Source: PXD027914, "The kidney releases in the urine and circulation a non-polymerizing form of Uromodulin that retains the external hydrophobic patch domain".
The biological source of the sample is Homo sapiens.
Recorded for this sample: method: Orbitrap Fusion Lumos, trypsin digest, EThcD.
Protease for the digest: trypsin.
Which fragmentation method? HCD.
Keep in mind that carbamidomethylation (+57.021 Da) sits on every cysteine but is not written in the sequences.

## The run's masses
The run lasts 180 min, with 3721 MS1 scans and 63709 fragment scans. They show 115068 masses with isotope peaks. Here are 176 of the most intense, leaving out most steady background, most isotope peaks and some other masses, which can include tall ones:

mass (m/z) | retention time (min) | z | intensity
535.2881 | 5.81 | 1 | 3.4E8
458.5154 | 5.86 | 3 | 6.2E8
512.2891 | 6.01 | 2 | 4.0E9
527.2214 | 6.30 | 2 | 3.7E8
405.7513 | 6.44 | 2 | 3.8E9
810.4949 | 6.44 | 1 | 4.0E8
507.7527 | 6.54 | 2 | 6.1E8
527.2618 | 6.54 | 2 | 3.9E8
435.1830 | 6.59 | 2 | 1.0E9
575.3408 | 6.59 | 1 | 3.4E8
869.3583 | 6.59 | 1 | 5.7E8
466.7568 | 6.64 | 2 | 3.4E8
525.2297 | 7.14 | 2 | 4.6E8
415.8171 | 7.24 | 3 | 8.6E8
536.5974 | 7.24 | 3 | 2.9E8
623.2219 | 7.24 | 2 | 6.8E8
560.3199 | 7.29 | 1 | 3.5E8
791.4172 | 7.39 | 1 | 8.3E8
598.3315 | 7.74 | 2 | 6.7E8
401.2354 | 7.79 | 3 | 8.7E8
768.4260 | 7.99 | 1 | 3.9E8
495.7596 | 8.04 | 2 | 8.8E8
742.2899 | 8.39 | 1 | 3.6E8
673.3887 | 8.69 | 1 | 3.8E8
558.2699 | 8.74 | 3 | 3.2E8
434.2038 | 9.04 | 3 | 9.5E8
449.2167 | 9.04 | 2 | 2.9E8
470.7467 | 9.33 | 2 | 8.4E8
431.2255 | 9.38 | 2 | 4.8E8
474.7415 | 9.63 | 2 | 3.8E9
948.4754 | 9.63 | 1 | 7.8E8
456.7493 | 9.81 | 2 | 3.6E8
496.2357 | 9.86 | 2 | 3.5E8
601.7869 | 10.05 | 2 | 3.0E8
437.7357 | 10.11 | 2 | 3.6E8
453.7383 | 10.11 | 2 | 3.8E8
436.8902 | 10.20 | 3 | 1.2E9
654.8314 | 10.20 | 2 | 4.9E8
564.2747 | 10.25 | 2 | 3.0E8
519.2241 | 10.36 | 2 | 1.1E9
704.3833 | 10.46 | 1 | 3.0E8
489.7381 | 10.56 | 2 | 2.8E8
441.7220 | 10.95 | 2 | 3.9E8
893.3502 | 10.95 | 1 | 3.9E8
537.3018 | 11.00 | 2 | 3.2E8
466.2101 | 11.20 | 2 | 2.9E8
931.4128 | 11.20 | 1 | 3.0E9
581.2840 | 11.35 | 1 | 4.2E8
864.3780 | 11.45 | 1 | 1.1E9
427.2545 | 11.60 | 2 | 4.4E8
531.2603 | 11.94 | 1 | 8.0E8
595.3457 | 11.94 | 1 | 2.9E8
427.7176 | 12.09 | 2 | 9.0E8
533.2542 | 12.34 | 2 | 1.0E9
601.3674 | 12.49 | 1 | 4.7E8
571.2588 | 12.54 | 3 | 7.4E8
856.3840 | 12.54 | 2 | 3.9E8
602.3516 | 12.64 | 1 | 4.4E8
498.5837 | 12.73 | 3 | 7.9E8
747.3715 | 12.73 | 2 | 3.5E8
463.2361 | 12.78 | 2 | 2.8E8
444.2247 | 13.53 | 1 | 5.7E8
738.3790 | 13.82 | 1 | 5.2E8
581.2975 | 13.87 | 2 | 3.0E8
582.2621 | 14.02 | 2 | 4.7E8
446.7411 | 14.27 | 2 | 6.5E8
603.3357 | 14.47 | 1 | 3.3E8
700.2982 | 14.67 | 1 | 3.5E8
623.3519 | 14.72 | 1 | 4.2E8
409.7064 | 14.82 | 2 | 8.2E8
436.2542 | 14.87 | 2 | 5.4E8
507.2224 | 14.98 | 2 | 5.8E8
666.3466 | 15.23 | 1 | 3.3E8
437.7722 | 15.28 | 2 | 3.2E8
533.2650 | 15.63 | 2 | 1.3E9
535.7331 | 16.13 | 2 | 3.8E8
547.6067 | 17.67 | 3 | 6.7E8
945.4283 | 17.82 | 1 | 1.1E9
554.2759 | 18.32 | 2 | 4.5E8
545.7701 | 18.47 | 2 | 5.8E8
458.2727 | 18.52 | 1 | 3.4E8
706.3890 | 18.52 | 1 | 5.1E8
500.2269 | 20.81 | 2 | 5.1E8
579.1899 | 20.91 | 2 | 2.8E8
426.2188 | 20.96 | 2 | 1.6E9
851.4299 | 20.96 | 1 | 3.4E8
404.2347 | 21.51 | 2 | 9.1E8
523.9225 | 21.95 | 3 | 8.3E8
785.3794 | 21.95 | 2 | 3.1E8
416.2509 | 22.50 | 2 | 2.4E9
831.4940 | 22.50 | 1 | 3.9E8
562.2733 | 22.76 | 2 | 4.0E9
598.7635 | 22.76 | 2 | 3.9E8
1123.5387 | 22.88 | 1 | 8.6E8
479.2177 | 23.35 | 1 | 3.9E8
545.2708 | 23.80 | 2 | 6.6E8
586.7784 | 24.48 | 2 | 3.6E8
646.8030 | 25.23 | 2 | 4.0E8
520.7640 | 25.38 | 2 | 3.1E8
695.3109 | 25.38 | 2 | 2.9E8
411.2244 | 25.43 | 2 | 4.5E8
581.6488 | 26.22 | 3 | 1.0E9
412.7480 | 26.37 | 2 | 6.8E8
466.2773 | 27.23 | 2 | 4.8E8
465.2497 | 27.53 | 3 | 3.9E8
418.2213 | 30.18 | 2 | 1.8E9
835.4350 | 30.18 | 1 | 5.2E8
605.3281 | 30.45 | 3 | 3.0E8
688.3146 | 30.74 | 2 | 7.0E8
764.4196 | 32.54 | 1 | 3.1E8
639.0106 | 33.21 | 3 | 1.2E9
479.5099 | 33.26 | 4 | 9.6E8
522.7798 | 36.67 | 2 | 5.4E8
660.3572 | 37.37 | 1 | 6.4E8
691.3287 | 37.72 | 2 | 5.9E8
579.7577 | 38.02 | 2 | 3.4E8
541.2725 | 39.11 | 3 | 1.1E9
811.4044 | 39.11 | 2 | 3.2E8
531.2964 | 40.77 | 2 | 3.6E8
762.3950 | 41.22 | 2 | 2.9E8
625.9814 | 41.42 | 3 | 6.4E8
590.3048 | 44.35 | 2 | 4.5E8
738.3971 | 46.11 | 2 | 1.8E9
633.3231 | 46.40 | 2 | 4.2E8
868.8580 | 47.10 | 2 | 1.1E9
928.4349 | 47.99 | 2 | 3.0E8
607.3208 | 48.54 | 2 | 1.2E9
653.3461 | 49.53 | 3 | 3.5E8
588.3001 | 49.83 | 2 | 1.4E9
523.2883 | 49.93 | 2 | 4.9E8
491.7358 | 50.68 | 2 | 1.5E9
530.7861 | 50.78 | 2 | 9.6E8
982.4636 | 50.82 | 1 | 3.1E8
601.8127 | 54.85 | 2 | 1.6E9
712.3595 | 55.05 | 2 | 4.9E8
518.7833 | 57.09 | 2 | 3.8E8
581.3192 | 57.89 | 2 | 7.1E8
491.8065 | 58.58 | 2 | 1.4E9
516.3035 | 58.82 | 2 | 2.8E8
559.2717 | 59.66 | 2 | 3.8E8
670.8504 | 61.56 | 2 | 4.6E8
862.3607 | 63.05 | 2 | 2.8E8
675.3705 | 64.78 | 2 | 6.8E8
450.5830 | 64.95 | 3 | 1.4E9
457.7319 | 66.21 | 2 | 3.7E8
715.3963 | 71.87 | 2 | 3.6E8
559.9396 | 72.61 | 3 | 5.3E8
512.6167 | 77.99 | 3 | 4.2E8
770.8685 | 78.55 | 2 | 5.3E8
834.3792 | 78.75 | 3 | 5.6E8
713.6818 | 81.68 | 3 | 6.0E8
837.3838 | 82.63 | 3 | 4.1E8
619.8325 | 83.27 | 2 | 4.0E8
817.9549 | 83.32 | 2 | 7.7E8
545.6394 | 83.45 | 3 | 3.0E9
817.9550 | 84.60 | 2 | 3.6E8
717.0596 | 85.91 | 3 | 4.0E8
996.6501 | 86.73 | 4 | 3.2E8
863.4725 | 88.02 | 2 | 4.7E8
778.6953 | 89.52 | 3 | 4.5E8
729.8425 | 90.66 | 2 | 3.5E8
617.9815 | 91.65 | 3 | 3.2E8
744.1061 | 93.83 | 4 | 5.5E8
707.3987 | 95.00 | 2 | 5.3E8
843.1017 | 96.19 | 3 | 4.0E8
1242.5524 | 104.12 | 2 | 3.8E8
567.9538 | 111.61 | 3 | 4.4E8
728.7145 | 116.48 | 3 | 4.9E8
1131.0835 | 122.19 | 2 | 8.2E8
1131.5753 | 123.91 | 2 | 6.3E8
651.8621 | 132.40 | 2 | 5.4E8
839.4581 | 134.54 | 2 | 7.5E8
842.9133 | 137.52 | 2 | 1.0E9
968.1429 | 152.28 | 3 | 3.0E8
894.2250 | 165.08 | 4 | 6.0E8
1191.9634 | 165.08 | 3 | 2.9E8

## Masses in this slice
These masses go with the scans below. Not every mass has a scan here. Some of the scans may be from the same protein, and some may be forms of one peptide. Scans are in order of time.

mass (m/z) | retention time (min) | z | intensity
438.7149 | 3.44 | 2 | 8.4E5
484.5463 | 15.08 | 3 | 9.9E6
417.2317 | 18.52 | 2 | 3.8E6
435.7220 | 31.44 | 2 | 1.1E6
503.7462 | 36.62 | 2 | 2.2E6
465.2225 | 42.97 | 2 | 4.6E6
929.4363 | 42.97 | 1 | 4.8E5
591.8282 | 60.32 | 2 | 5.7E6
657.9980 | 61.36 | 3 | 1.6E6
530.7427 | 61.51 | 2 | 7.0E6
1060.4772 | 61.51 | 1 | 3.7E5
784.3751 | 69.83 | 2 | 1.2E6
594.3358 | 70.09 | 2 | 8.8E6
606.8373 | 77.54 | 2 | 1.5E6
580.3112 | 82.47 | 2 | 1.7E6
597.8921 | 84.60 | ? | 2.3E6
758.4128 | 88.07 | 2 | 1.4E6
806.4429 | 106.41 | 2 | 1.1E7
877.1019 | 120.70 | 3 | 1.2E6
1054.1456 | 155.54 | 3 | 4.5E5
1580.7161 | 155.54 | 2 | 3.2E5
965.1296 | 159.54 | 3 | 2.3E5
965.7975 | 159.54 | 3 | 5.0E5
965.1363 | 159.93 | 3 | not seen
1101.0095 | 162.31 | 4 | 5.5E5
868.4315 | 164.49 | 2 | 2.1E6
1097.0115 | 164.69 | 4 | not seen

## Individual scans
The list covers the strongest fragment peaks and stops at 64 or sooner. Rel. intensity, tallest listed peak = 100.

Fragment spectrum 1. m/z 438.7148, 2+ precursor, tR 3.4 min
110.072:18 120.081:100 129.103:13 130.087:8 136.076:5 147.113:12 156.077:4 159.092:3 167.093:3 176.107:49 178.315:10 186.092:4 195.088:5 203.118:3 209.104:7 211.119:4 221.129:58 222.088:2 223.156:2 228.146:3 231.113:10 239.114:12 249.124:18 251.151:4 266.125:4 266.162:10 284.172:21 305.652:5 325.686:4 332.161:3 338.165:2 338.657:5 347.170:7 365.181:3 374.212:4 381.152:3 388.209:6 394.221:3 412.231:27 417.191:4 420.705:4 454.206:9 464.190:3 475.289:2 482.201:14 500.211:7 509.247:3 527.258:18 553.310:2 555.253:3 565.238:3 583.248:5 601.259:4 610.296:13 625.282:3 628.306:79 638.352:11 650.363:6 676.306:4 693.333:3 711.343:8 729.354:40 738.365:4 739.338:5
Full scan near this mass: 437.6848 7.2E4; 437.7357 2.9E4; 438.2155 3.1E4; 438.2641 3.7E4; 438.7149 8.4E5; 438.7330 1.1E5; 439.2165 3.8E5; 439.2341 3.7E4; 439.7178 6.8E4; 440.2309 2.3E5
Matched peaks:
147.113,y1 +K
284.172,y2 +H
412.231,y4 +GA
527.258,y5 +D
628.306,y6 +T
729.354,y7 +T
365.181,y7++
249.124,b2 +FT
129.103,y1-H2O
130.087,y1-NH3
266.162,y2-H2O
394.221,y4-H2O
509.247,y5-H2O
610.296,y6-H2O
305.652,y6-H2O++
711.343,y7-H2O
231.113,b2-H2O
332.161,b3-H2O
221.129,a2
209.104,internal AH
266.125,internal GAH
381.152,internal DGAH
110.072,imm. H
120.081,imm. F
Sequence: FTTDGAHK
P(correct): 99%

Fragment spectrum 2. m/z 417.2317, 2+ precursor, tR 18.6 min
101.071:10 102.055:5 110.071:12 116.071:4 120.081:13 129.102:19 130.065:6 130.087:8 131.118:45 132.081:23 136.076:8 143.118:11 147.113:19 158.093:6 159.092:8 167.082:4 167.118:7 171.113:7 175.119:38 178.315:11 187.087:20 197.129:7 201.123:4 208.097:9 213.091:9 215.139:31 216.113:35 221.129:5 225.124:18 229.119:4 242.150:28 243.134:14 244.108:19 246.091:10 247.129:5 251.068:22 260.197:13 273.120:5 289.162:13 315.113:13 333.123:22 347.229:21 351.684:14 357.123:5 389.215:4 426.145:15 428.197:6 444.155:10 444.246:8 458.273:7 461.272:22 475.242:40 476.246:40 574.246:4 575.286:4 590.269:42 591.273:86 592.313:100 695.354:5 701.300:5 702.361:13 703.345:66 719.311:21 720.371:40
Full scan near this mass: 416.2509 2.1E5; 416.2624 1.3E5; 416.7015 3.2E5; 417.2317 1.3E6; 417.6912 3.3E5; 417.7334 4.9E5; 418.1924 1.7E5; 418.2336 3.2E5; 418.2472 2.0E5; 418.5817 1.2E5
Matched peaks:
147.113,y1 +K
260.197,y2 +L
347.229,y3 +S
461.272,y4 +N
592.313,y5 +M
720.371,y6 +Q
242.150,b2 +LQ
129.102,y1-H2O
130.087,y1-NH3
444.246,y4-NH3
575.286,y5-NH3
702.361,y6-H2O
703.345,y6-NH3
351.684,y6-H2O++
225.124,b2-NH3
315.113,internal MNS-H2O
333.123,internal MNS
101.071,imm. Q
Sequence: LQMNSLK
P(correct): 99%

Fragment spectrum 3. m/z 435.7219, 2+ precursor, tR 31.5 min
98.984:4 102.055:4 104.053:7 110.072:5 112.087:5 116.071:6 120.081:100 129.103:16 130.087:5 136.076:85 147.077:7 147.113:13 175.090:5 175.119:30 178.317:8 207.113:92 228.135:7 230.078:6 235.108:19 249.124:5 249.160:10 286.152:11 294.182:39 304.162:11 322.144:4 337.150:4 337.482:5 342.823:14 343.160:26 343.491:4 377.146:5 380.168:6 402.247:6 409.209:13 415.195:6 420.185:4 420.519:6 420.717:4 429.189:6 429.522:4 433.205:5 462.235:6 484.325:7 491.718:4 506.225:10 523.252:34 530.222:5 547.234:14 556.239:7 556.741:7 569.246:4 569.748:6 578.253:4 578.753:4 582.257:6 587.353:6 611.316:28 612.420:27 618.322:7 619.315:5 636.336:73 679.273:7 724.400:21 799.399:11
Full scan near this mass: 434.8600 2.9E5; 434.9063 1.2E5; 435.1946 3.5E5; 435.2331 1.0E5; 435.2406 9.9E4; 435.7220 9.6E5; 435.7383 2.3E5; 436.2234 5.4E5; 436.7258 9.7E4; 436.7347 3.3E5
Matched peaks:
147.113,y1 +K
294.182,y2 +F
409.209,y3 +D
523.252,y4 +N
636.336,y5 +I
799.399,y6 +Y
235.108,b2 +AY
462.235,b4 +IN
129.103,y1-H2O
130.087,y1-NH3
506.225,y4-NH3
618.322,y5-H2O
619.315,y5-NH3
207.113,a2
228.135,internal IN
230.078,internal ND
343.160,internal IND
377.146,internal NDF
120.081,imm. F
136.076,imm. Y
Sequence: AYINDFK
P(correct): 99%

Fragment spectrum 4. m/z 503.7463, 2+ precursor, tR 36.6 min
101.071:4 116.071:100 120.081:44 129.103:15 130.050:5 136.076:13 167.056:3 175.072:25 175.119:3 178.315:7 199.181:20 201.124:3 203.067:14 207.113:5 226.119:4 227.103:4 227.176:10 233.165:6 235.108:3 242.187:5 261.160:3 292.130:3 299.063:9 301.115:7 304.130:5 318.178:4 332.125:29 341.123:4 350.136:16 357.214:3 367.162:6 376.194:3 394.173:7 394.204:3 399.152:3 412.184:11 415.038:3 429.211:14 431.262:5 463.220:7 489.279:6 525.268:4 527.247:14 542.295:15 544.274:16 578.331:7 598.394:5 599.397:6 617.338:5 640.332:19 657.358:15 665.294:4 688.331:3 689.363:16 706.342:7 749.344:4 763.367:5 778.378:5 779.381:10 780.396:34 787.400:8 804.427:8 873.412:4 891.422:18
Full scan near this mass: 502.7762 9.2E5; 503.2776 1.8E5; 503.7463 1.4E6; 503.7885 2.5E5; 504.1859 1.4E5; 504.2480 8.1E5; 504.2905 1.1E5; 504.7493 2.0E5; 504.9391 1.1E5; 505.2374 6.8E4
Matched peaks:
116.071,y1 +P
544.274,y5
657.358,y6 +L
804.427,y7 +F
203.067,b2 +DS
350.136,b3 +F
463.220,b4 +L
706.342,b6 +KD
763.367,b7 +G
891.422,b8 +Q
226.119,y2-H2O
227.103,y2-NH3
399.152,y4-NH3
527.247,y5-NH3
640.332,y6-NH3
787.400,y7-NH3
394.204,y7-NH3++
332.125,b3-H2O
688.331,b6-H2O
873.412,b8-H2O
175.072,a2
207.113,internal SF-CO
233.165,internal FL-CO
235.108,internal SF
242.187,internal LK
261.160,internal FL
301.115,internal DGQ
357.214,internal LKD
429.211,internal KDGQ
101.071,imm. Q
120.081,imm. F
Sequence: DSFLKDGQP
P(correct): 99%

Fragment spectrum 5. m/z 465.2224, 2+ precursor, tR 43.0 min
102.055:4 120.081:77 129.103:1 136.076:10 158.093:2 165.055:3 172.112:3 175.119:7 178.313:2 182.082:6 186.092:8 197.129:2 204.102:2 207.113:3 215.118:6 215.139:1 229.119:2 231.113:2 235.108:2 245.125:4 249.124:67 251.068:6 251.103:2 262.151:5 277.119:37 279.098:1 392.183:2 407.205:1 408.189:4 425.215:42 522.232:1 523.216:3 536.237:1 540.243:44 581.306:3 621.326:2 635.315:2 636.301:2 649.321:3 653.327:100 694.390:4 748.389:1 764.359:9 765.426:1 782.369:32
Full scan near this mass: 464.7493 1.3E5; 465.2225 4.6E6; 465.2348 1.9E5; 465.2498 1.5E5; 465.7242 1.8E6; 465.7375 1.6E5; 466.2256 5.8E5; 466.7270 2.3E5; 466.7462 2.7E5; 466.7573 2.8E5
Matched peaks:
175.119,y1 +R
262.151,y2 +S
425.215,y3 +Y
540.243,y4 +D
653.327,y5 +I
782.369,y6 +E
277.119,b2 +FE
158.093,y1-NH3
245.125,y2-NH3
407.205,y3-H2O
408.189,y3-NH3
522.232,y4-H2O
523.216,y4-NH3
635.315,y5-H2O
636.301,y5-NH3
764.359,y6-H2O
249.124,a2
229.119,internal ID
251.103,internal YS
279.098,internal DY
392.183,internal IDY
102.055,imm. E
120.081,imm. F
136.076,imm. Y
Sequence: FEIDYSR
P(correct): 99%

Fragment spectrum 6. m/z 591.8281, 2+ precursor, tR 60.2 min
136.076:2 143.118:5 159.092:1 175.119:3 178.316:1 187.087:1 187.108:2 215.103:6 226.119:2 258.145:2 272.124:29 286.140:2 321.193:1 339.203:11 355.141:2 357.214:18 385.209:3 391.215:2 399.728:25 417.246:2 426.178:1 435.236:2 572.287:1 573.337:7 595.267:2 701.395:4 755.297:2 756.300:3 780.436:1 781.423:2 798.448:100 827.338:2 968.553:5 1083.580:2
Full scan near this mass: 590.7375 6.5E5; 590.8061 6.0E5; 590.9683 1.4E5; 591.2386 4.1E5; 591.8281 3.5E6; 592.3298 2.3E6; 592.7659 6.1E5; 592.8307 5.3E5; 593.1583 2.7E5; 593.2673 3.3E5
Matched peaks:
175.119,y1 +R
417.246,y3 +LE
573.337,y5 +GV
701.395,y6 +Q
798.448,y7 +P
399.728,y7++
968.553,y9 +GI
1083.580,y10 +D
215.103,b2 +VD
272.124,b3 +G
385.209,b4 +I
780.436,y7-H2O
781.423,y7-NH3
391.215,y7-NH3++
187.108,a2
357.214,a4
226.119,internal PQ
286.140,internal DGI
339.203,internal IPQ
Sequence: VDGIPQGVLER
P(correct): 99%

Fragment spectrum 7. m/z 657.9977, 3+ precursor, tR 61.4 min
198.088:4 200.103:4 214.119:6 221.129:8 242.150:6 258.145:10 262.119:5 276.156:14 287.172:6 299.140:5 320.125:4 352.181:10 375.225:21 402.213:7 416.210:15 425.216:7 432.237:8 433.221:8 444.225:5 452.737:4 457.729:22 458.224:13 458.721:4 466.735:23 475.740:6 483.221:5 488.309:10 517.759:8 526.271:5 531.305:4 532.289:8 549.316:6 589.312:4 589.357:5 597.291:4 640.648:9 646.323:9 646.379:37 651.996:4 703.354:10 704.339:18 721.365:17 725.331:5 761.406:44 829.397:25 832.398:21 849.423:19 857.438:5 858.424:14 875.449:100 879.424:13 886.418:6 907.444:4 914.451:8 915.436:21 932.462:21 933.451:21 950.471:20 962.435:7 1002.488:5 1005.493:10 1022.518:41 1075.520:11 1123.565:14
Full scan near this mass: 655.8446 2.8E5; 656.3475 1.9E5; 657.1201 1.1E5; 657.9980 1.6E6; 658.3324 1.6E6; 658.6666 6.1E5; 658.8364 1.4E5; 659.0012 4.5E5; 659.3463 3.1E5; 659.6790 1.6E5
Matched peaks:
276.156,y2 +EK
375.225,y3 +V
488.309,y4 +I
589.357,y5 +T
646.379,y6 +G
761.406,y7 +D
875.449,y8 +N
1022.518,y9 +F
1123.565,y10 +T
200.103,b2 +QA
549.316,b5 +IHV
721.365,b7 +GN(+0.98)
849.423,b8 +Q
425.216,b8++
950.471,b9 +T
475.740,b9++
258.145,y2-H2O
857.438,y8-H2O
858.424,y8-NH3
1005.493,y9-NH3
432.237,b4-H2O
433.221,b4-NH3
531.305,b5-H2O
532.289,b5-NH3
589.312,b6-NH3
703.354,b7-H2O
704.339,b7-NH3
352.181,b7-H2O++
832.398,b8-NH3
416.210,b8-H2O++
932.462,b9-H2O
933.451,b9-NH3
466.735,b9-H2O++
597.291,b11-H2O++
651.996,p-H2O+++
262.119,internal FN
Sequence: QAIHVGN(+0.98)QTFNDGTIVEK
P(correct): 95%

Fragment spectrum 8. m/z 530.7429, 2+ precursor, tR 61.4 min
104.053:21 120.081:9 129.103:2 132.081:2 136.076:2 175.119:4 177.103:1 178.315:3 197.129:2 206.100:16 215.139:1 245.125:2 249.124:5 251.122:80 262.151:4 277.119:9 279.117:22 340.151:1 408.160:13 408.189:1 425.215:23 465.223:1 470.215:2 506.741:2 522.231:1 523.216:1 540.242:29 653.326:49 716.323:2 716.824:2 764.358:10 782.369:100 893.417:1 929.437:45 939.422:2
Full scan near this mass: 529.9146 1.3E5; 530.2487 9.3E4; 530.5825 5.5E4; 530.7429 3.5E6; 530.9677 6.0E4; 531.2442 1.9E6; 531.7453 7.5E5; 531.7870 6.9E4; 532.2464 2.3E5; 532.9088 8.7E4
Relative to scan 5, this peptide measures about 131.04 Da heavier. Recurring here: that scan's y1, y2, y3, y4, y5 and y6. Shifted by that mass: scan 5's b2 to 408.160 (b3 here).
Matched peaks:
175.119,y1 +R
262.151,y2 +S
425.215,y3 +Y
540.242,y4 +D
653.326,y5 +I
782.369,y6 +E
929.437,y7 +F
465.223,y7++
279.117,b2 +MF
408.160,b3 +E
245.125,y2-NH3
408.189,y3-NH3
523.216,y4-NH3
764.358,y6-H2O
251.122,a2
522.231,p-NH3++
249.124,internal FE-CO
277.119,internal FE
104.053,imm. M
120.081,imm. F
136.076,imm. Y
Sequence: MFEIDYSR
P(correct): 99%

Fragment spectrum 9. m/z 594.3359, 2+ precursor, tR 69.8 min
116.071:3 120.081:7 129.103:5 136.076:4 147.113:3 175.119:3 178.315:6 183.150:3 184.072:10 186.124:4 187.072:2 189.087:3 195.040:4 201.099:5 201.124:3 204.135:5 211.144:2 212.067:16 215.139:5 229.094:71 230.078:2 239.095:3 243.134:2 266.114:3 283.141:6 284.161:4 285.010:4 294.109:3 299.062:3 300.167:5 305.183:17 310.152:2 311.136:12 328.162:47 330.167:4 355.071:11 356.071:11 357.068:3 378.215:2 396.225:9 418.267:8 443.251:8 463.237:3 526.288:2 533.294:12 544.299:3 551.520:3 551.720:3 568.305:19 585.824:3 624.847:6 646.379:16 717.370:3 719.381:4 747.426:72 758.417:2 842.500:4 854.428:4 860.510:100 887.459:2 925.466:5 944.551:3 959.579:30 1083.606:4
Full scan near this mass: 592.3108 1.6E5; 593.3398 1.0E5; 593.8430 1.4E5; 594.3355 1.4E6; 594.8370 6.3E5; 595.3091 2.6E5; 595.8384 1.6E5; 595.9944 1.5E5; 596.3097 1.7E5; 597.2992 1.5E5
Matched peaks:
147.113,y1 +K
204.135,y2 +G
305.183,y3 +T
418.267,y4 +I
533.294,y5 +N(+0.98)
646.379,y6 +L
747.426,y7 +T
860.510,y8 +I
959.579,y9 +V
229.094,b2 +NN
328.162,b3 +V
129.103,y1-H2O
186.124,y2-H2O
842.500,y8-H2O
212.067,b2-NH3
310.152,b3-H2O
311.136,b3-NH3
201.099,a2
300.167,a3
585.824,p-NH3++
215.139,internal IT
330.167,internal TLN(+0.98)
443.251,internal ITLN(+0.98)
Sequence: NNVITLN(+0.98)ITGK
P(correct): 99%

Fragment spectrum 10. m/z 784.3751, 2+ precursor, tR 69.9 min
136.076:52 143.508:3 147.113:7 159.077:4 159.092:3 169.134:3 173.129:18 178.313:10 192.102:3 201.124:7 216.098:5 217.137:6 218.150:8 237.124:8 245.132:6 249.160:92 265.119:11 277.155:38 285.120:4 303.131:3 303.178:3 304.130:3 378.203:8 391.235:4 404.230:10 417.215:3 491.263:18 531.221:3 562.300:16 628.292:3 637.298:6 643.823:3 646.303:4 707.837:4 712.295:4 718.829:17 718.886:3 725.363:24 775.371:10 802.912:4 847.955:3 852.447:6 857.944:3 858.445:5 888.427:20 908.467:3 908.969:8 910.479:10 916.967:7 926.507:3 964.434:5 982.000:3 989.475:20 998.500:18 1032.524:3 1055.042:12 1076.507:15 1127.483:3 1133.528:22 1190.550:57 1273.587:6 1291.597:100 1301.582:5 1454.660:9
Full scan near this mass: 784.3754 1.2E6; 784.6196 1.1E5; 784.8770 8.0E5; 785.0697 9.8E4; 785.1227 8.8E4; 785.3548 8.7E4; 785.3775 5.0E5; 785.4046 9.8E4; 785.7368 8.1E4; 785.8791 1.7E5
Matched peaks:
147.113,y1 +K
218.150,y2 +A
404.230,y3 +W
491.263,y4 +S
562.300,y5 +A
725.363,y6 +Y
888.427,y7 +Y
989.475,y8 +T
1076.507,y9 +S
1133.528,y10 +G
1291.597,y12 +AS
646.303,y12++
1454.660,y13 +Y
277.155,b2 +IY
201.124,y2-NH3
1273.587,y12-H2O
637.298,y12-H2O++
718.829,y13-H2O++
417.215,b4-H2O
249.160,a2
775.371,p-H2O++
159.077,internal AS
216.098,internal ASG
237.124,internal TY-CO
265.119,internal TY
303.131,internal ASGS
136.076,imm. Y
159.092,imm. W
Sequence: IYASGSTYYASWAK
P(correct): 99%

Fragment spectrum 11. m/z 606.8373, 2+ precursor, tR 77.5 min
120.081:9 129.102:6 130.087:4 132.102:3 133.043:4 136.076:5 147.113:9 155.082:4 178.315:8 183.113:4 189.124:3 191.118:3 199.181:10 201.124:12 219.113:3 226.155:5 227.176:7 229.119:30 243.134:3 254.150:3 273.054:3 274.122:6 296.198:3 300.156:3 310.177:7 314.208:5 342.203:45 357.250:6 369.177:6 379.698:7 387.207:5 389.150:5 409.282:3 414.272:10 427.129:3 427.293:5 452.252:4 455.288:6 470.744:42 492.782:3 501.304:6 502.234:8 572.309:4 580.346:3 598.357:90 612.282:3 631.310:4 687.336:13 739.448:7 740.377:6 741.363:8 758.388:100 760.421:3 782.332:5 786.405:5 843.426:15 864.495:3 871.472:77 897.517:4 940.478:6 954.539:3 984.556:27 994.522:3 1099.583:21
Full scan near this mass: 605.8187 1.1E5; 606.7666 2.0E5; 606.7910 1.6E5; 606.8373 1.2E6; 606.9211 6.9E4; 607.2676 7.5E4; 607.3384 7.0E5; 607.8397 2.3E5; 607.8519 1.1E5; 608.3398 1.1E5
Matched peaks:
147.113,y1 +K
357.250,y3 +PI
414.272,y4 +G
501.304,y5 +S
598.357,y6 +P
758.388,y7 +C
379.698,y7++
871.472,y8 +L
984.556,y9 +I
492.782,y9++
1099.583,y10 +D
229.119,b2 +LD
342.203,b3 +I
455.288,b4 +L
129.102,y1-H2O
130.087,y1-NH3
580.346,y6-H2O
740.377,y7-H2O
741.363,y7-NH3
201.124,a2
314.208,a3
427.293,a4
155.082,internal GP
199.181,internal IL-CO
227.176,internal IL
274.122,internal LC
387.207,internal ILC
452.252,internal PSGPI
502.234,internal DILC
133.043,imm. C(cam)
Sequence: LDILCPSGPIK
P(correct): 99%

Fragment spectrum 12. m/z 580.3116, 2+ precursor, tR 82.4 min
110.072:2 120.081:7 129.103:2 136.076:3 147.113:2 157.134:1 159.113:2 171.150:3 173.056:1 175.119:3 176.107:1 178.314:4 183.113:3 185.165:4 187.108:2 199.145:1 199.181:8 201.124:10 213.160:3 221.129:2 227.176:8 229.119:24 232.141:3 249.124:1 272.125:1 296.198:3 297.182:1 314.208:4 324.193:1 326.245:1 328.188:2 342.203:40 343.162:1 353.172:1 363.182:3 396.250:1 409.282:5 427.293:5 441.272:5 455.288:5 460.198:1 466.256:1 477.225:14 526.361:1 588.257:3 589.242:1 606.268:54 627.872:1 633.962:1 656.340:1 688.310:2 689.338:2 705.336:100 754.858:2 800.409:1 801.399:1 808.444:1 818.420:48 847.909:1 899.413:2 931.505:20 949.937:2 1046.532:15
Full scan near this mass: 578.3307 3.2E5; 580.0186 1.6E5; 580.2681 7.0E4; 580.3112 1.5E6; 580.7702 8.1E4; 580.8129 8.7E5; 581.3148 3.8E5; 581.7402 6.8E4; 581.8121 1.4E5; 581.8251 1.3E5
Matched peaks:
175.119,y1 +R
232.141,y2 +G
363.182,y3 +M
477.225,y4 +N
606.268,y5 +E
705.336,y6 +V
353.172,y6++
818.420,y7 +L
931.505,y8 +L
466.256,y8++
1046.532,y9 +D
229.119,b2 +LD
342.203,b3 +L
455.288,b4 +L
460.198,y4-NH3
588.257,y5-H2O
589.242,y5-NH3
688.310,y6-NH3
800.409,y7-H2O
801.399,y7-NH3
324.193,b3-H2O
201.124,a2
314.208,a3
427.293,a4
185.165,internal LV-CO
199.181,internal LL-CO
213.160,internal LV
227.176,internal LL
326.245,internal LLV
343.162,internal VEN
441.272,internal DLLV
Sequence: LDLLVENMGR
P(correct): 95%

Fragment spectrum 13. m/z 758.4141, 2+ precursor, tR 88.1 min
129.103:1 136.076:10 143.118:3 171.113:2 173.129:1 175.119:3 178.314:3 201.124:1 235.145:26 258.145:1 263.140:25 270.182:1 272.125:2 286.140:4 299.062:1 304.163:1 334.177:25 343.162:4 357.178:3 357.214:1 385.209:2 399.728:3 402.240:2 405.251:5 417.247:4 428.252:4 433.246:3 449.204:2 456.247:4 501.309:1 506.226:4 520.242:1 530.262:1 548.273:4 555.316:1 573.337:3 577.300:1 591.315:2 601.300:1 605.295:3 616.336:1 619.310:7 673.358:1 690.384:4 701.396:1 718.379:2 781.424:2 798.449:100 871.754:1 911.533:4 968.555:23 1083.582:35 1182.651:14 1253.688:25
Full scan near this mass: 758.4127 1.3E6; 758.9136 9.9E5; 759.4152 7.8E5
Relative to scan 6, the neutral mass is about 333.17 Da heavier. Recurring here: scan 6's y1, y3, y5, y6, y7, y7++, y9 and y10. Moved by the same mass: scan 6's b2 to 548.273 (b5 here), b3 to 605.295 (b6 here), b4 to 718.379 (b7 here).
Matched peaks:
175.119,y1 +R
304.163,y2 +E
417.247,y3 +L
573.337,y5 +GV
701.396,y6 +Q
798.449,y7 +P
399.728,y7++
911.533,y8 +I
968.555,y9 +G
1083.582,y10 +D
1182.651,y11 +V
1253.688,y12 +A
263.140,b2 +YV
334.177,b3 +A
433.246,b4 +V
548.273,b5 +D
605.295,b6 +G
718.379,b7 +I
781.424,y7-NH3
530.262,b5-H2O
235.145,a2
405.251,a4
577.300,a6
690.384,a7
143.118,internal VA-CO
171.113,internal VA
270.182,internal VAV
272.125,internal VDG
286.140,internal AVD
343.162,internal AVDG
385.209,internal VAVD
136.076,imm. Y
Sequence: YVAVDGIPQGVLER
P(correct): 99%

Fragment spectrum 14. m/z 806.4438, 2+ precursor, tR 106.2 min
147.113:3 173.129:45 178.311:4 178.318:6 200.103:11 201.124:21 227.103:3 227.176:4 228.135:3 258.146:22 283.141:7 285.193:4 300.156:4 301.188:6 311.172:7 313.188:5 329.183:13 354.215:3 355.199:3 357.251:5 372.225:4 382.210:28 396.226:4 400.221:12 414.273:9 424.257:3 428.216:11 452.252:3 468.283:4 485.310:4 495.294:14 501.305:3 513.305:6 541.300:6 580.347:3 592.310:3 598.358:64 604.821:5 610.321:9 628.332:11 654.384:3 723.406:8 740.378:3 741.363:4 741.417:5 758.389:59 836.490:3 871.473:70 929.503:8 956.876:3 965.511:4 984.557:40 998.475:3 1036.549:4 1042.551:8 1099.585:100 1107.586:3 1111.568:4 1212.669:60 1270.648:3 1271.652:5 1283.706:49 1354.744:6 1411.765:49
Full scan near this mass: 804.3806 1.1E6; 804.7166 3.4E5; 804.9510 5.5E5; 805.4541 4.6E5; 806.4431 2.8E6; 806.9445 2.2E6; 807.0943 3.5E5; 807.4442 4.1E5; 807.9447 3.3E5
Compared with scan 11, the neutral mass is about 399.21 Da heavier. Shared peaks include scan 11's y3, y4, y5, y6, y7, y8, y9 and y10. Shifted by that mass: that scan's b2 to 628.332 (b7 here), b3 to 741.417 (b8 here).
Matched peaks:
147.113,y1 +K
357.251,y3 +PI
414.273,y4 +G
501.305,y5 +S
598.358,y6 +P
758.389,y7 +C
871.473,y8 +L
984.557,y9 +I
1099.585,y10 +D
1212.669,y11 +L
1283.706,y12 +A
1354.744,y13 +A
1411.765,y14 +G
201.124,b2 +TV
258.146,b3 +G
329.183,b4 +A
400.221,b5 +A
513.305,b6 +L
628.332,b7 +D
741.417,b8 +I
580.347,y6-H2O
740.378,y7-H2O
741.363,y7-NH3
311.172,b4-H2O
382.210,b5-H2O
495.294,b6-H2O
610.321,b7-H2O
723.406,b8-H2O
836.490,b9-H2O
173.129,a2
301.188,a4
372.225,a5
485.310,a6
200.103,internal GAA
227.176,internal IL
228.135,internal VGA
300.156,internal ALD
313.188,internal GAAL
355.199,internal SGPI
452.252,internal PSGPI
Sequence: TVGAALDILCPSGPIK
P(correct): 99%

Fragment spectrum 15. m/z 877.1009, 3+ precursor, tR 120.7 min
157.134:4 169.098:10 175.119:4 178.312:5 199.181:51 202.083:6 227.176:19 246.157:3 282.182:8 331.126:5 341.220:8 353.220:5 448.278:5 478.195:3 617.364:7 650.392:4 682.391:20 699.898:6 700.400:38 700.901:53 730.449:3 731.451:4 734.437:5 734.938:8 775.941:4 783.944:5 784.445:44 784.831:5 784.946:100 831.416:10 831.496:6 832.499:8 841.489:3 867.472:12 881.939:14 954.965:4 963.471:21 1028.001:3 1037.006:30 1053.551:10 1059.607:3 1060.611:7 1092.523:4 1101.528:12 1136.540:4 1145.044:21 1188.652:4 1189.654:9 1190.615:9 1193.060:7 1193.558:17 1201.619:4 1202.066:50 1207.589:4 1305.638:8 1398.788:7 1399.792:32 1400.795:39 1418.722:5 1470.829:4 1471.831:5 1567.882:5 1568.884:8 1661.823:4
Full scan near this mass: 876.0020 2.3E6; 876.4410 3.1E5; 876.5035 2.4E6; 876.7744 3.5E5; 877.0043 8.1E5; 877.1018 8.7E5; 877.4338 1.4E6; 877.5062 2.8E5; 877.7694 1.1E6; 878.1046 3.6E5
Matched peaks:
448.278,y4
682.391,y6 +PH
867.472,y8 +GQ
1053.551,y9 +W
1190.615,y10 +H
1305.638,y11 +D
1418.722,y12 +L
1661.823,y14 +GW
831.416,y14++
881.939,y15++ +T
963.471,y16++ +Y
1037.006,y17++ +F
1101.528,y18++ +E
1145.044,y19++ +S
1202.066,y20++ +N
227.176,b2 +LI
341.220,b3 +N
954.965,y16-NH3++
1028.001,y17-H2O++
1092.523,y18-H2O++
1136.540,y19-NH3++
1193.060,y20-H2O++
1193.558,b10-H2O
199.181,a2
202.083,internal NS
331.126,internal NSE
478.195,internal NSEF
Sequence: LINSEFYTGWLDHWGQPHSTIK
P(correct): 99%

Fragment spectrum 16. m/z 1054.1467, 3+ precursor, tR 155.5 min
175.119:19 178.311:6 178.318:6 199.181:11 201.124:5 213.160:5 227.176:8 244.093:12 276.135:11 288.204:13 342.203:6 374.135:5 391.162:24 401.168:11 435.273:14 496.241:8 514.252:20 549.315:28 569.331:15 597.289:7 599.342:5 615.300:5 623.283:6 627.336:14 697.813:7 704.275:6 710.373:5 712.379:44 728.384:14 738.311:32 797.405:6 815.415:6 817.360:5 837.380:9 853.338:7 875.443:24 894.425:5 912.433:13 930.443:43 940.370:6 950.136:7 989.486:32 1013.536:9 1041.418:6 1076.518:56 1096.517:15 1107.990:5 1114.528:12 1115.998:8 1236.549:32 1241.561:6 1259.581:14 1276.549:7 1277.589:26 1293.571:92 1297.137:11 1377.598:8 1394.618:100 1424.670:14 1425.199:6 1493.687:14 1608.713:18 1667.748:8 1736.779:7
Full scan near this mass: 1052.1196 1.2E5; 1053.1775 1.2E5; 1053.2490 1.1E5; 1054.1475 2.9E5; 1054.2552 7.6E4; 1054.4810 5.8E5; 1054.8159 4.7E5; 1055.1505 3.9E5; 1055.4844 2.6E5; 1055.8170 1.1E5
Matched peaks:
175.119,y1 +R
288.204,y2 +L
435.273,y3 +F
549.315,y4 +N
712.379,y5 +Y
875.443,y6 +Y
989.486,y7 +N
1076.518,y8 +S
1236.549,y9 +C
1293.571,y10 +G
1394.618,y11 +T
697.813,y11++
1493.687,y12 +V
1608.713,y13 +N(+0.98)
1736.779,y14 +Q
1115.998,y18++
227.176,b2 +LL
342.203,b3 +D
514.252,b5 +GD
627.336,b6 +L
728.384,b7 +T
815.415,b8 +S
930.443,b9 +D
1114.528,b11 +PS
1277.589,b12 +Y
1424.670,b13 +F
1667.748,b15 +QN(+0.98)
1276.549,y10-NH3
1377.598,y11-NH3
496.241,b5-H2O
710.373,b7-H2O
797.405,b8-H2O
912.433,b9-H2O
1096.517,b11-H2O
1259.581,b12-H2O
199.181,a2
599.342,a6
201.124,internal VT
244.093,internal QN(+0.98)
276.135,internal FQ
391.162,internal FQN(+0.98)
401.168,internal LDGD
623.283,internal PSYFQ
738.311,internal PSYFQN(+0.98)
Sequence: LLDGDLTSDPSYFQN(+0.98)VTGCSNYYNFLR
P(correct): 98%

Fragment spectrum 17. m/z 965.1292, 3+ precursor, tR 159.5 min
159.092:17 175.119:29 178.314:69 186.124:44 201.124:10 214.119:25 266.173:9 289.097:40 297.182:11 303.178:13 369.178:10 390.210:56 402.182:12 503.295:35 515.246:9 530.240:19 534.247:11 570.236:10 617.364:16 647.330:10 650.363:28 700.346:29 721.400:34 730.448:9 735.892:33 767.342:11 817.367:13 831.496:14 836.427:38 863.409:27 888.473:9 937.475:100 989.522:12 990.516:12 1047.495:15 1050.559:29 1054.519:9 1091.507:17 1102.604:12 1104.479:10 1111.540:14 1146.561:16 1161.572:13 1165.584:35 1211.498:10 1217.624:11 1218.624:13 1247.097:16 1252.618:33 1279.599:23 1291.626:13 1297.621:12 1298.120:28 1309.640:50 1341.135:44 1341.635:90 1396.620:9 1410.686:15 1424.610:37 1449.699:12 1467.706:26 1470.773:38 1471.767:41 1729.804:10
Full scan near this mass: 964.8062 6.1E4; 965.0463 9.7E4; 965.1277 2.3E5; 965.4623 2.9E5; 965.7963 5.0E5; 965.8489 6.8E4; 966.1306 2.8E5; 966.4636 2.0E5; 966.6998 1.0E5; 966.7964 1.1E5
Matched peaks:
175.119,y1 +R
303.178,y2 +Q
390.210,y3 +S
503.295,y4 +L
650.363,y5 +F
721.400,y6 +A
836.427,y7 +D
937.475,y8 +T
1050.559,y9 +I
1165.584,y10 +N(+0.98)
1252.618,y11 +S
1309.640,y12 +G
1410.686,y13 +T
1467.706,y14 +G
1729.804,y16 +DF
289.097,b3 +CGA
402.182,b4 +L
530.240,b5 +Q
700.346,b7 +GL
863.409,b8 +Y
1279.599,b12
1291.626,y12-H2O
1449.699,y14-H2O
570.236,b6-NH3
1047.495,b10-H2O
1146.561,b11-H2O
201.124,internal TV
Sequence: CGALQGLYTTVDFGTGSN(+0.98)ITDAFLSQR
P(correct): 99%

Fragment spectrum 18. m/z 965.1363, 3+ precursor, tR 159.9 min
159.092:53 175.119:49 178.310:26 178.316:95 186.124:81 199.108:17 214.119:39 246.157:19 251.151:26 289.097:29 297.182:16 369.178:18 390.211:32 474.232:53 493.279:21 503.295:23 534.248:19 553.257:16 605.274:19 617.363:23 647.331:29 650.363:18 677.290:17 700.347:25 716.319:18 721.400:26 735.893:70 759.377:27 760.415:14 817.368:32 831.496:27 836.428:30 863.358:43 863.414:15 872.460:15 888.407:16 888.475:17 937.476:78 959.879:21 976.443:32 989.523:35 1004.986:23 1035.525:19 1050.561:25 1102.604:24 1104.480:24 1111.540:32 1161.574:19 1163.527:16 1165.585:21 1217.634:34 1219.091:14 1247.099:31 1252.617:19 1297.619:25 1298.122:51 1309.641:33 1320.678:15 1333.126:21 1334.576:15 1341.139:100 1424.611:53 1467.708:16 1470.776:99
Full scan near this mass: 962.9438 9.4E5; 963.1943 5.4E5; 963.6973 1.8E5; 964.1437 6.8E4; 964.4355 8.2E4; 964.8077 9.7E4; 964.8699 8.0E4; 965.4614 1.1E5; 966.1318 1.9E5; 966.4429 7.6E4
Same precursor as scan 17 and at about the same time. Shared peaks include that scan's y6, y7, y8, y9, y10, y11, y12 and y14.
Matched peaks:
175.119,y1 +R
390.211,y3 +SQ
503.295,y4 +L
650.363,y5 +F
721.400,y6 +A
836.428,y7 +D
937.476,y8 +T
1050.561,y9 +I
1165.585,y10 +N(+0.98)
1252.617,y11 +S
1309.641,y12 +G
1467.708,y14 +GT
289.097,b3 +CGA
700.347,b7
863.414,b8 +Y
Sequence: CGALQGLYTTVDFGTGSN(+0.98)ITDAFLSQR
P(correct): 90%

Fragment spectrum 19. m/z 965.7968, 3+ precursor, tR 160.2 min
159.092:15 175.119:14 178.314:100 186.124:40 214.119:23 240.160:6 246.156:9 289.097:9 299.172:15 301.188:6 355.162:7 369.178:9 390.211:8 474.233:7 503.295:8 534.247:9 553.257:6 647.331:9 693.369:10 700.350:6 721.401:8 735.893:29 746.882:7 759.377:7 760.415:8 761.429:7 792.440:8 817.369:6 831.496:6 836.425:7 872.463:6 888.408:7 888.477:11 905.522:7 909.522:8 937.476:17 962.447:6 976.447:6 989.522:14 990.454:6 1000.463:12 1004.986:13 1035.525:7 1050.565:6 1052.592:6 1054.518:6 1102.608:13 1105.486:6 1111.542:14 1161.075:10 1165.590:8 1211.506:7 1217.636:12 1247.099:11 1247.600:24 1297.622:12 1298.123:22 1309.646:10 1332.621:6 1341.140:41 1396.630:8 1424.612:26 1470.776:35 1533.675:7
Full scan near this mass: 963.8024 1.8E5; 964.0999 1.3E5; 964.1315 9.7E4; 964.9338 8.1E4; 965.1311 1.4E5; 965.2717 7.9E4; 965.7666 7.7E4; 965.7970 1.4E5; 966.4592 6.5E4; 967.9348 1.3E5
Matched peaks:
175.119,y1 +R
390.211,y3 +SQ
503.295,y4 +L
721.401,y6 +AF
836.425,y7 +D
937.476,y8 +T
1050.565,y9 +I
1165.590,y10 +N(+0.98)
1309.646,y12 +GS
289.097,b3 +CGA
700.350,b7
Sequence: CGALQGLYTTVDFGTGSN(+0.98)ITDAFLSQR at M+2
P(correct): 90%

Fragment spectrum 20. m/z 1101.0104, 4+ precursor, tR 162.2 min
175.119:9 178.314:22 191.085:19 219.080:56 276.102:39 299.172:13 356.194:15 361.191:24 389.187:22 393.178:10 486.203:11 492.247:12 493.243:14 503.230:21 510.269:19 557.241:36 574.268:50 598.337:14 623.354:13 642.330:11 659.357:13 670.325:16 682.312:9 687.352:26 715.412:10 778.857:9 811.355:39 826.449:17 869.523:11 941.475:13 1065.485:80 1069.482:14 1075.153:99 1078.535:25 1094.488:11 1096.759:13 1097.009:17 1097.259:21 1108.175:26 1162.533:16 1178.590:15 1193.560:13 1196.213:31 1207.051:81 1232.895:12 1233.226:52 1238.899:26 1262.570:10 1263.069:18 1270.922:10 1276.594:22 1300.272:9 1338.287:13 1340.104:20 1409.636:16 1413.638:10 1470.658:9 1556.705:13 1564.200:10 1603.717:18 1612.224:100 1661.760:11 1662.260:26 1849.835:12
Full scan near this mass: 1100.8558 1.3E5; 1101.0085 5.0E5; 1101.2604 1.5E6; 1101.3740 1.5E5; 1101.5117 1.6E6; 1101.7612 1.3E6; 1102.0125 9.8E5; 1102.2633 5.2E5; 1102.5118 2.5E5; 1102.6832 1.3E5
Matched peaks:
175.119,y1 +R
598.337,y4 +YFL
826.449,y6 +VE
941.475,y7 +D
1078.535,y8 +H
1193.560,y9 +D
1409.636,y11 +SE
1556.705,y12 +F
778.857,y12++
1065.485,y17++
1207.051,y19++ +PW
1340.104,y21++ +HE
1413.638,y22++ +F
1470.658,y23++ +N
1612.224,y25++ +PW
1075.153,y25+++
1661.760,y26++ +V
1108.175,y26+++
1162.533,y27+++ +Y
1196.213,y28+++ +T
1238.899,y29+++ +Q
1276.594,y30+++ +I
1300.272,y31+++ +A
1338.287,y32+++ +N
219.080,b2 +M(+15.99)A
276.102,b3 +G
389.187,b4 +L
503.230,b5 +N
574.268,b6 +A
687.352,b7 +I
1178.590,b11
1662.260,b28++
1262.570,y20-H2O++
1263.069,y20-NH3++
1603.717,y25-NH3++
486.203,b5-NH3
510.269,b6-CH4SO
557.241,b6-NH3
623.354,b7-CH4SO
670.325,b7-NH3
191.085,a2
361.191,a4
659.357,a7
1096.759,p-NH3++++
299.172,internal LNA
356.194,internal AGLN
393.178,internal QTY
492.247,internal QTYV
682.312,internal PWNFH
811.355,internal PWNFHE
1097.009,p-NH3++++ 13C
1097.259,p-NH3++++ 13C2
Sequence: M(+15.99)AGLNAIQTYVPWNFHEPWPGQYQFSEDHDVEYFLR
P(correct): 99%

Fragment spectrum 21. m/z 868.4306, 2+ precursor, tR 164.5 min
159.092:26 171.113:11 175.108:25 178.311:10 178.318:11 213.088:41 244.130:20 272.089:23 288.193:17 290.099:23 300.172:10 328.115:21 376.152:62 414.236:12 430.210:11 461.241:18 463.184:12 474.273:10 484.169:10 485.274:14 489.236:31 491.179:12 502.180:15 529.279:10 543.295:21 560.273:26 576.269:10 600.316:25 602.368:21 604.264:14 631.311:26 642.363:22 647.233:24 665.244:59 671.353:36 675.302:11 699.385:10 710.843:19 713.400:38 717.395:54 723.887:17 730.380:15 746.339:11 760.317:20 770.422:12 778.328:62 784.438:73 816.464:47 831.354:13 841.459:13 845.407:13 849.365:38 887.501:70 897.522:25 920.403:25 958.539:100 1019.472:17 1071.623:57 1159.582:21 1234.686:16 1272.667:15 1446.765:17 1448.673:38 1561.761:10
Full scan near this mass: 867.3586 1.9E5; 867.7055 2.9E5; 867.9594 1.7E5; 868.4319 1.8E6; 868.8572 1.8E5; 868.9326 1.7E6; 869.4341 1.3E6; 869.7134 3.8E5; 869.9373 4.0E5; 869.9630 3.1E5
Matched peaks:
175.108,y2 +GV
288.193,y3 +L
474.273,y4 +W
602.368,y5 +K
717.395,y6 +D
816.464,y7 +V
887.501,y8 +A
958.539,y9 +A
1071.623,y10 +L
1234.686,y11 +Y
1446.765,y13 +PD
723.887,y13++
290.099,b3 +SSD
502.180,b5 +PD
665.244,b6 +Y
778.328,b7 +L
849.365,b8 +A
920.403,b9 +A
1019.472,b10 +V
1448.673,b13 +DKW
1561.761,b14 +L
699.385,y6-H2O
272.089,b3-H2O
484.169,b5-H2O
647.233,b6-H2O
760.317,b7-H2O
831.354,b8-H2O
171.113,internal AV
213.088,internal DP
244.130,internal DK
300.172,internal WL
328.115,internal DPD
376.152,internal PDY
414.236,internal AVDK
430.210,internal DKW
489.236,internal PDYL
491.179,internal DPDY
529.279,internal VDKW
543.295,internal DKWL
560.273,internal PDYLA
631.311,internal PDYLAA
159.092,imm. W
Sequence: SSDPDYLAAVDKWLGV
P(correct): 99%

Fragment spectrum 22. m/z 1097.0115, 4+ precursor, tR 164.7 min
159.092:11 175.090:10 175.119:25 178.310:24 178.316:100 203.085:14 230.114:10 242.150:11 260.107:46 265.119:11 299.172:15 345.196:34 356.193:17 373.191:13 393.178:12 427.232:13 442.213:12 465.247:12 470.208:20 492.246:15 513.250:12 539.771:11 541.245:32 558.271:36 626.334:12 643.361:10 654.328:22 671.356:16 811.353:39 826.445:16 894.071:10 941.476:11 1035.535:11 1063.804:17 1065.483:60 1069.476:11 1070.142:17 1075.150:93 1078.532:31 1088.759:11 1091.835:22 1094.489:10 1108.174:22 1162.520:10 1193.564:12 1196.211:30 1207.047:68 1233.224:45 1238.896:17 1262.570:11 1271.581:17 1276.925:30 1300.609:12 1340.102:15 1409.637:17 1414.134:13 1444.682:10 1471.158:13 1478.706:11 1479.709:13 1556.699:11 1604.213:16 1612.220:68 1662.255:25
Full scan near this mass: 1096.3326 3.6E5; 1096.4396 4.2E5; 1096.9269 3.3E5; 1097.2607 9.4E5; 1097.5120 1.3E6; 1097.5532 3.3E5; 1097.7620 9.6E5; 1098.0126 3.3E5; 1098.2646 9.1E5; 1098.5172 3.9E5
Against scan 20, this peptide measures about 16.00 Da lighter. The peaks in common include that scan's y19++, y21++, y25++, y25+++, y26+++, y27+++, y28+++ and y29+++. Moved by the same mass: that scan's b2 to 203.085, b3 to 260.107, b4 to 373.191, b6 to 558.271, b7 to 671.356.
Matched peaks:
175.119,y1 +R
826.445,y6
941.476,y7 +D
1078.532,y8 +H
539.771,y8++
1193.564,y9 +D
1409.637,y11 +SE
1556.699,y12 +F
1065.483,y17++
1207.047,y19++ +PW
1271.581,y20++ +E
1340.102,y21++ +H
1612.220,y25++
1075.150,y25+++
1108.174,y26+++ +V
1162.520,y27+++ +Y
1196.211,y28+++ +T
1238.896,y29+++ +Q
203.085,b2 +MA
260.107,b3 +G
373.191,b4 +L
558.271,b6 +NA
671.356,b7 +I
1262.570,y20-H2O++
470.208,b5-NH3
541.245,b6-NH3
654.328,b7-NH3
1479.709,b25-H2O++
175.090,a2
345.196,a4
643.361,a7
230.114,internal QT
242.150,internal IQ
265.119,internal TY
299.172,internal LNA
356.193,internal AGLN
393.178,internal QTY
427.232,internal NAIQ
492.246,internal QTYV
811.353,internal PWNFHE
159.092,imm. W
Sequence: MAGLNAIQTYVPWNFHEPWPGQYQFSEDHDVEYFLR
P(correct): 99%

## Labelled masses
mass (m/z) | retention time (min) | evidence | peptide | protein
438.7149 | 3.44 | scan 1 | FTTDGAHK | GLB1
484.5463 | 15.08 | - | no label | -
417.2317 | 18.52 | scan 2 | LQMNSLK | IGHV3-72 (or a close relative)
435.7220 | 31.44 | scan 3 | AYINDFK | GLB1
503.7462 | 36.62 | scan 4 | DSFLKDGQP | GLB1
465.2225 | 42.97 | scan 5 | FEIDYSR | GLB1
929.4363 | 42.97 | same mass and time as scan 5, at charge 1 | FEIDYSR | GLB1
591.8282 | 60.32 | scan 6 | VDGIPQGVLER | GLB1
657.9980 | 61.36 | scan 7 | QAIHVGN(+0.98)QTFNDGTIVEK | CPVL
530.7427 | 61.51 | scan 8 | MFEIDYSR | GLB1
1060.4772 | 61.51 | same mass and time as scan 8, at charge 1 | MFEIDYSR | GLB1
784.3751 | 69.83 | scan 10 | IYASGSTYYASWAK | -
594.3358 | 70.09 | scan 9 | NNVITLN(+0.98)ITGK | GLB1
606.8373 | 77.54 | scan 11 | LDILCPSGPIK | GLB1
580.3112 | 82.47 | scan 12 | LDLLVENMGR | GLB1 (or a close relative)
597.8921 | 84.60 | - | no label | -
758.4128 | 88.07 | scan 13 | YVAVDGIPQGVLER | GLB1
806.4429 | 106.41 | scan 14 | TVGAALDILCPSGPIK | GLB1
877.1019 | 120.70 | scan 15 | LINSEFYTGWLDHWGQPHSTIK | GLB1
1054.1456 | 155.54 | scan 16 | LLDGDLTSDPSYFQN(+0.98)VTGCSNYYNFLR | CPVL
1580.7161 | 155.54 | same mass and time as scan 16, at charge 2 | LLDGDLTSDPSYFQN(+0.98)VTGCSNYYNFLR | CPVL
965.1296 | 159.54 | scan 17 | CGALQGLYTTVDFGTGSN(+0.98)ITDAFLSQR | GLB1
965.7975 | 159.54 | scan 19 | CGALQGLYTTVDFGTGSN(+0.98)ITDAFLSQR at M+2 | GLB1
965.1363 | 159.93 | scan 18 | CGALQGLYTTVDFGTGSN(+0.98)ITDAFLSQR | GLB1
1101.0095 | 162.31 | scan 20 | M(+15.99)AGLNAIQTYVPWNFHEPWPGQYQFSEDHDVEYFLR | GLB1
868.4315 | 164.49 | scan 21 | SSDPDYLAAVDKWLGV | GLB1
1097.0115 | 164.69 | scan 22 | MAGLNAIQTYVPWNFHEPWPGQYQFSEDHDVEYFLR | GLB1

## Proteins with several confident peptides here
- Scans 1, 3, 4, 5, 6, 8, 9, 11, 12, 13, 14, 15, 17, 18, 19, 20, 21 and 22: 15 peptides of Beta-galactosidase (GLB1, P16278). These scans cover residues 31-47, 74-109, 149-164, 218-225, 230-256, 264-285, 384-399, 444-468, 473-482 and 487-493 of its 677 residues. 1 of the peptides could also come from a close relative.
- Scans 7 and 16: 2 peptides of Probable serine carboxypeptidase CPVL (CPVL, Q9H3G5). These scans cover residues 293-319 and 340-357 of its 476 residues.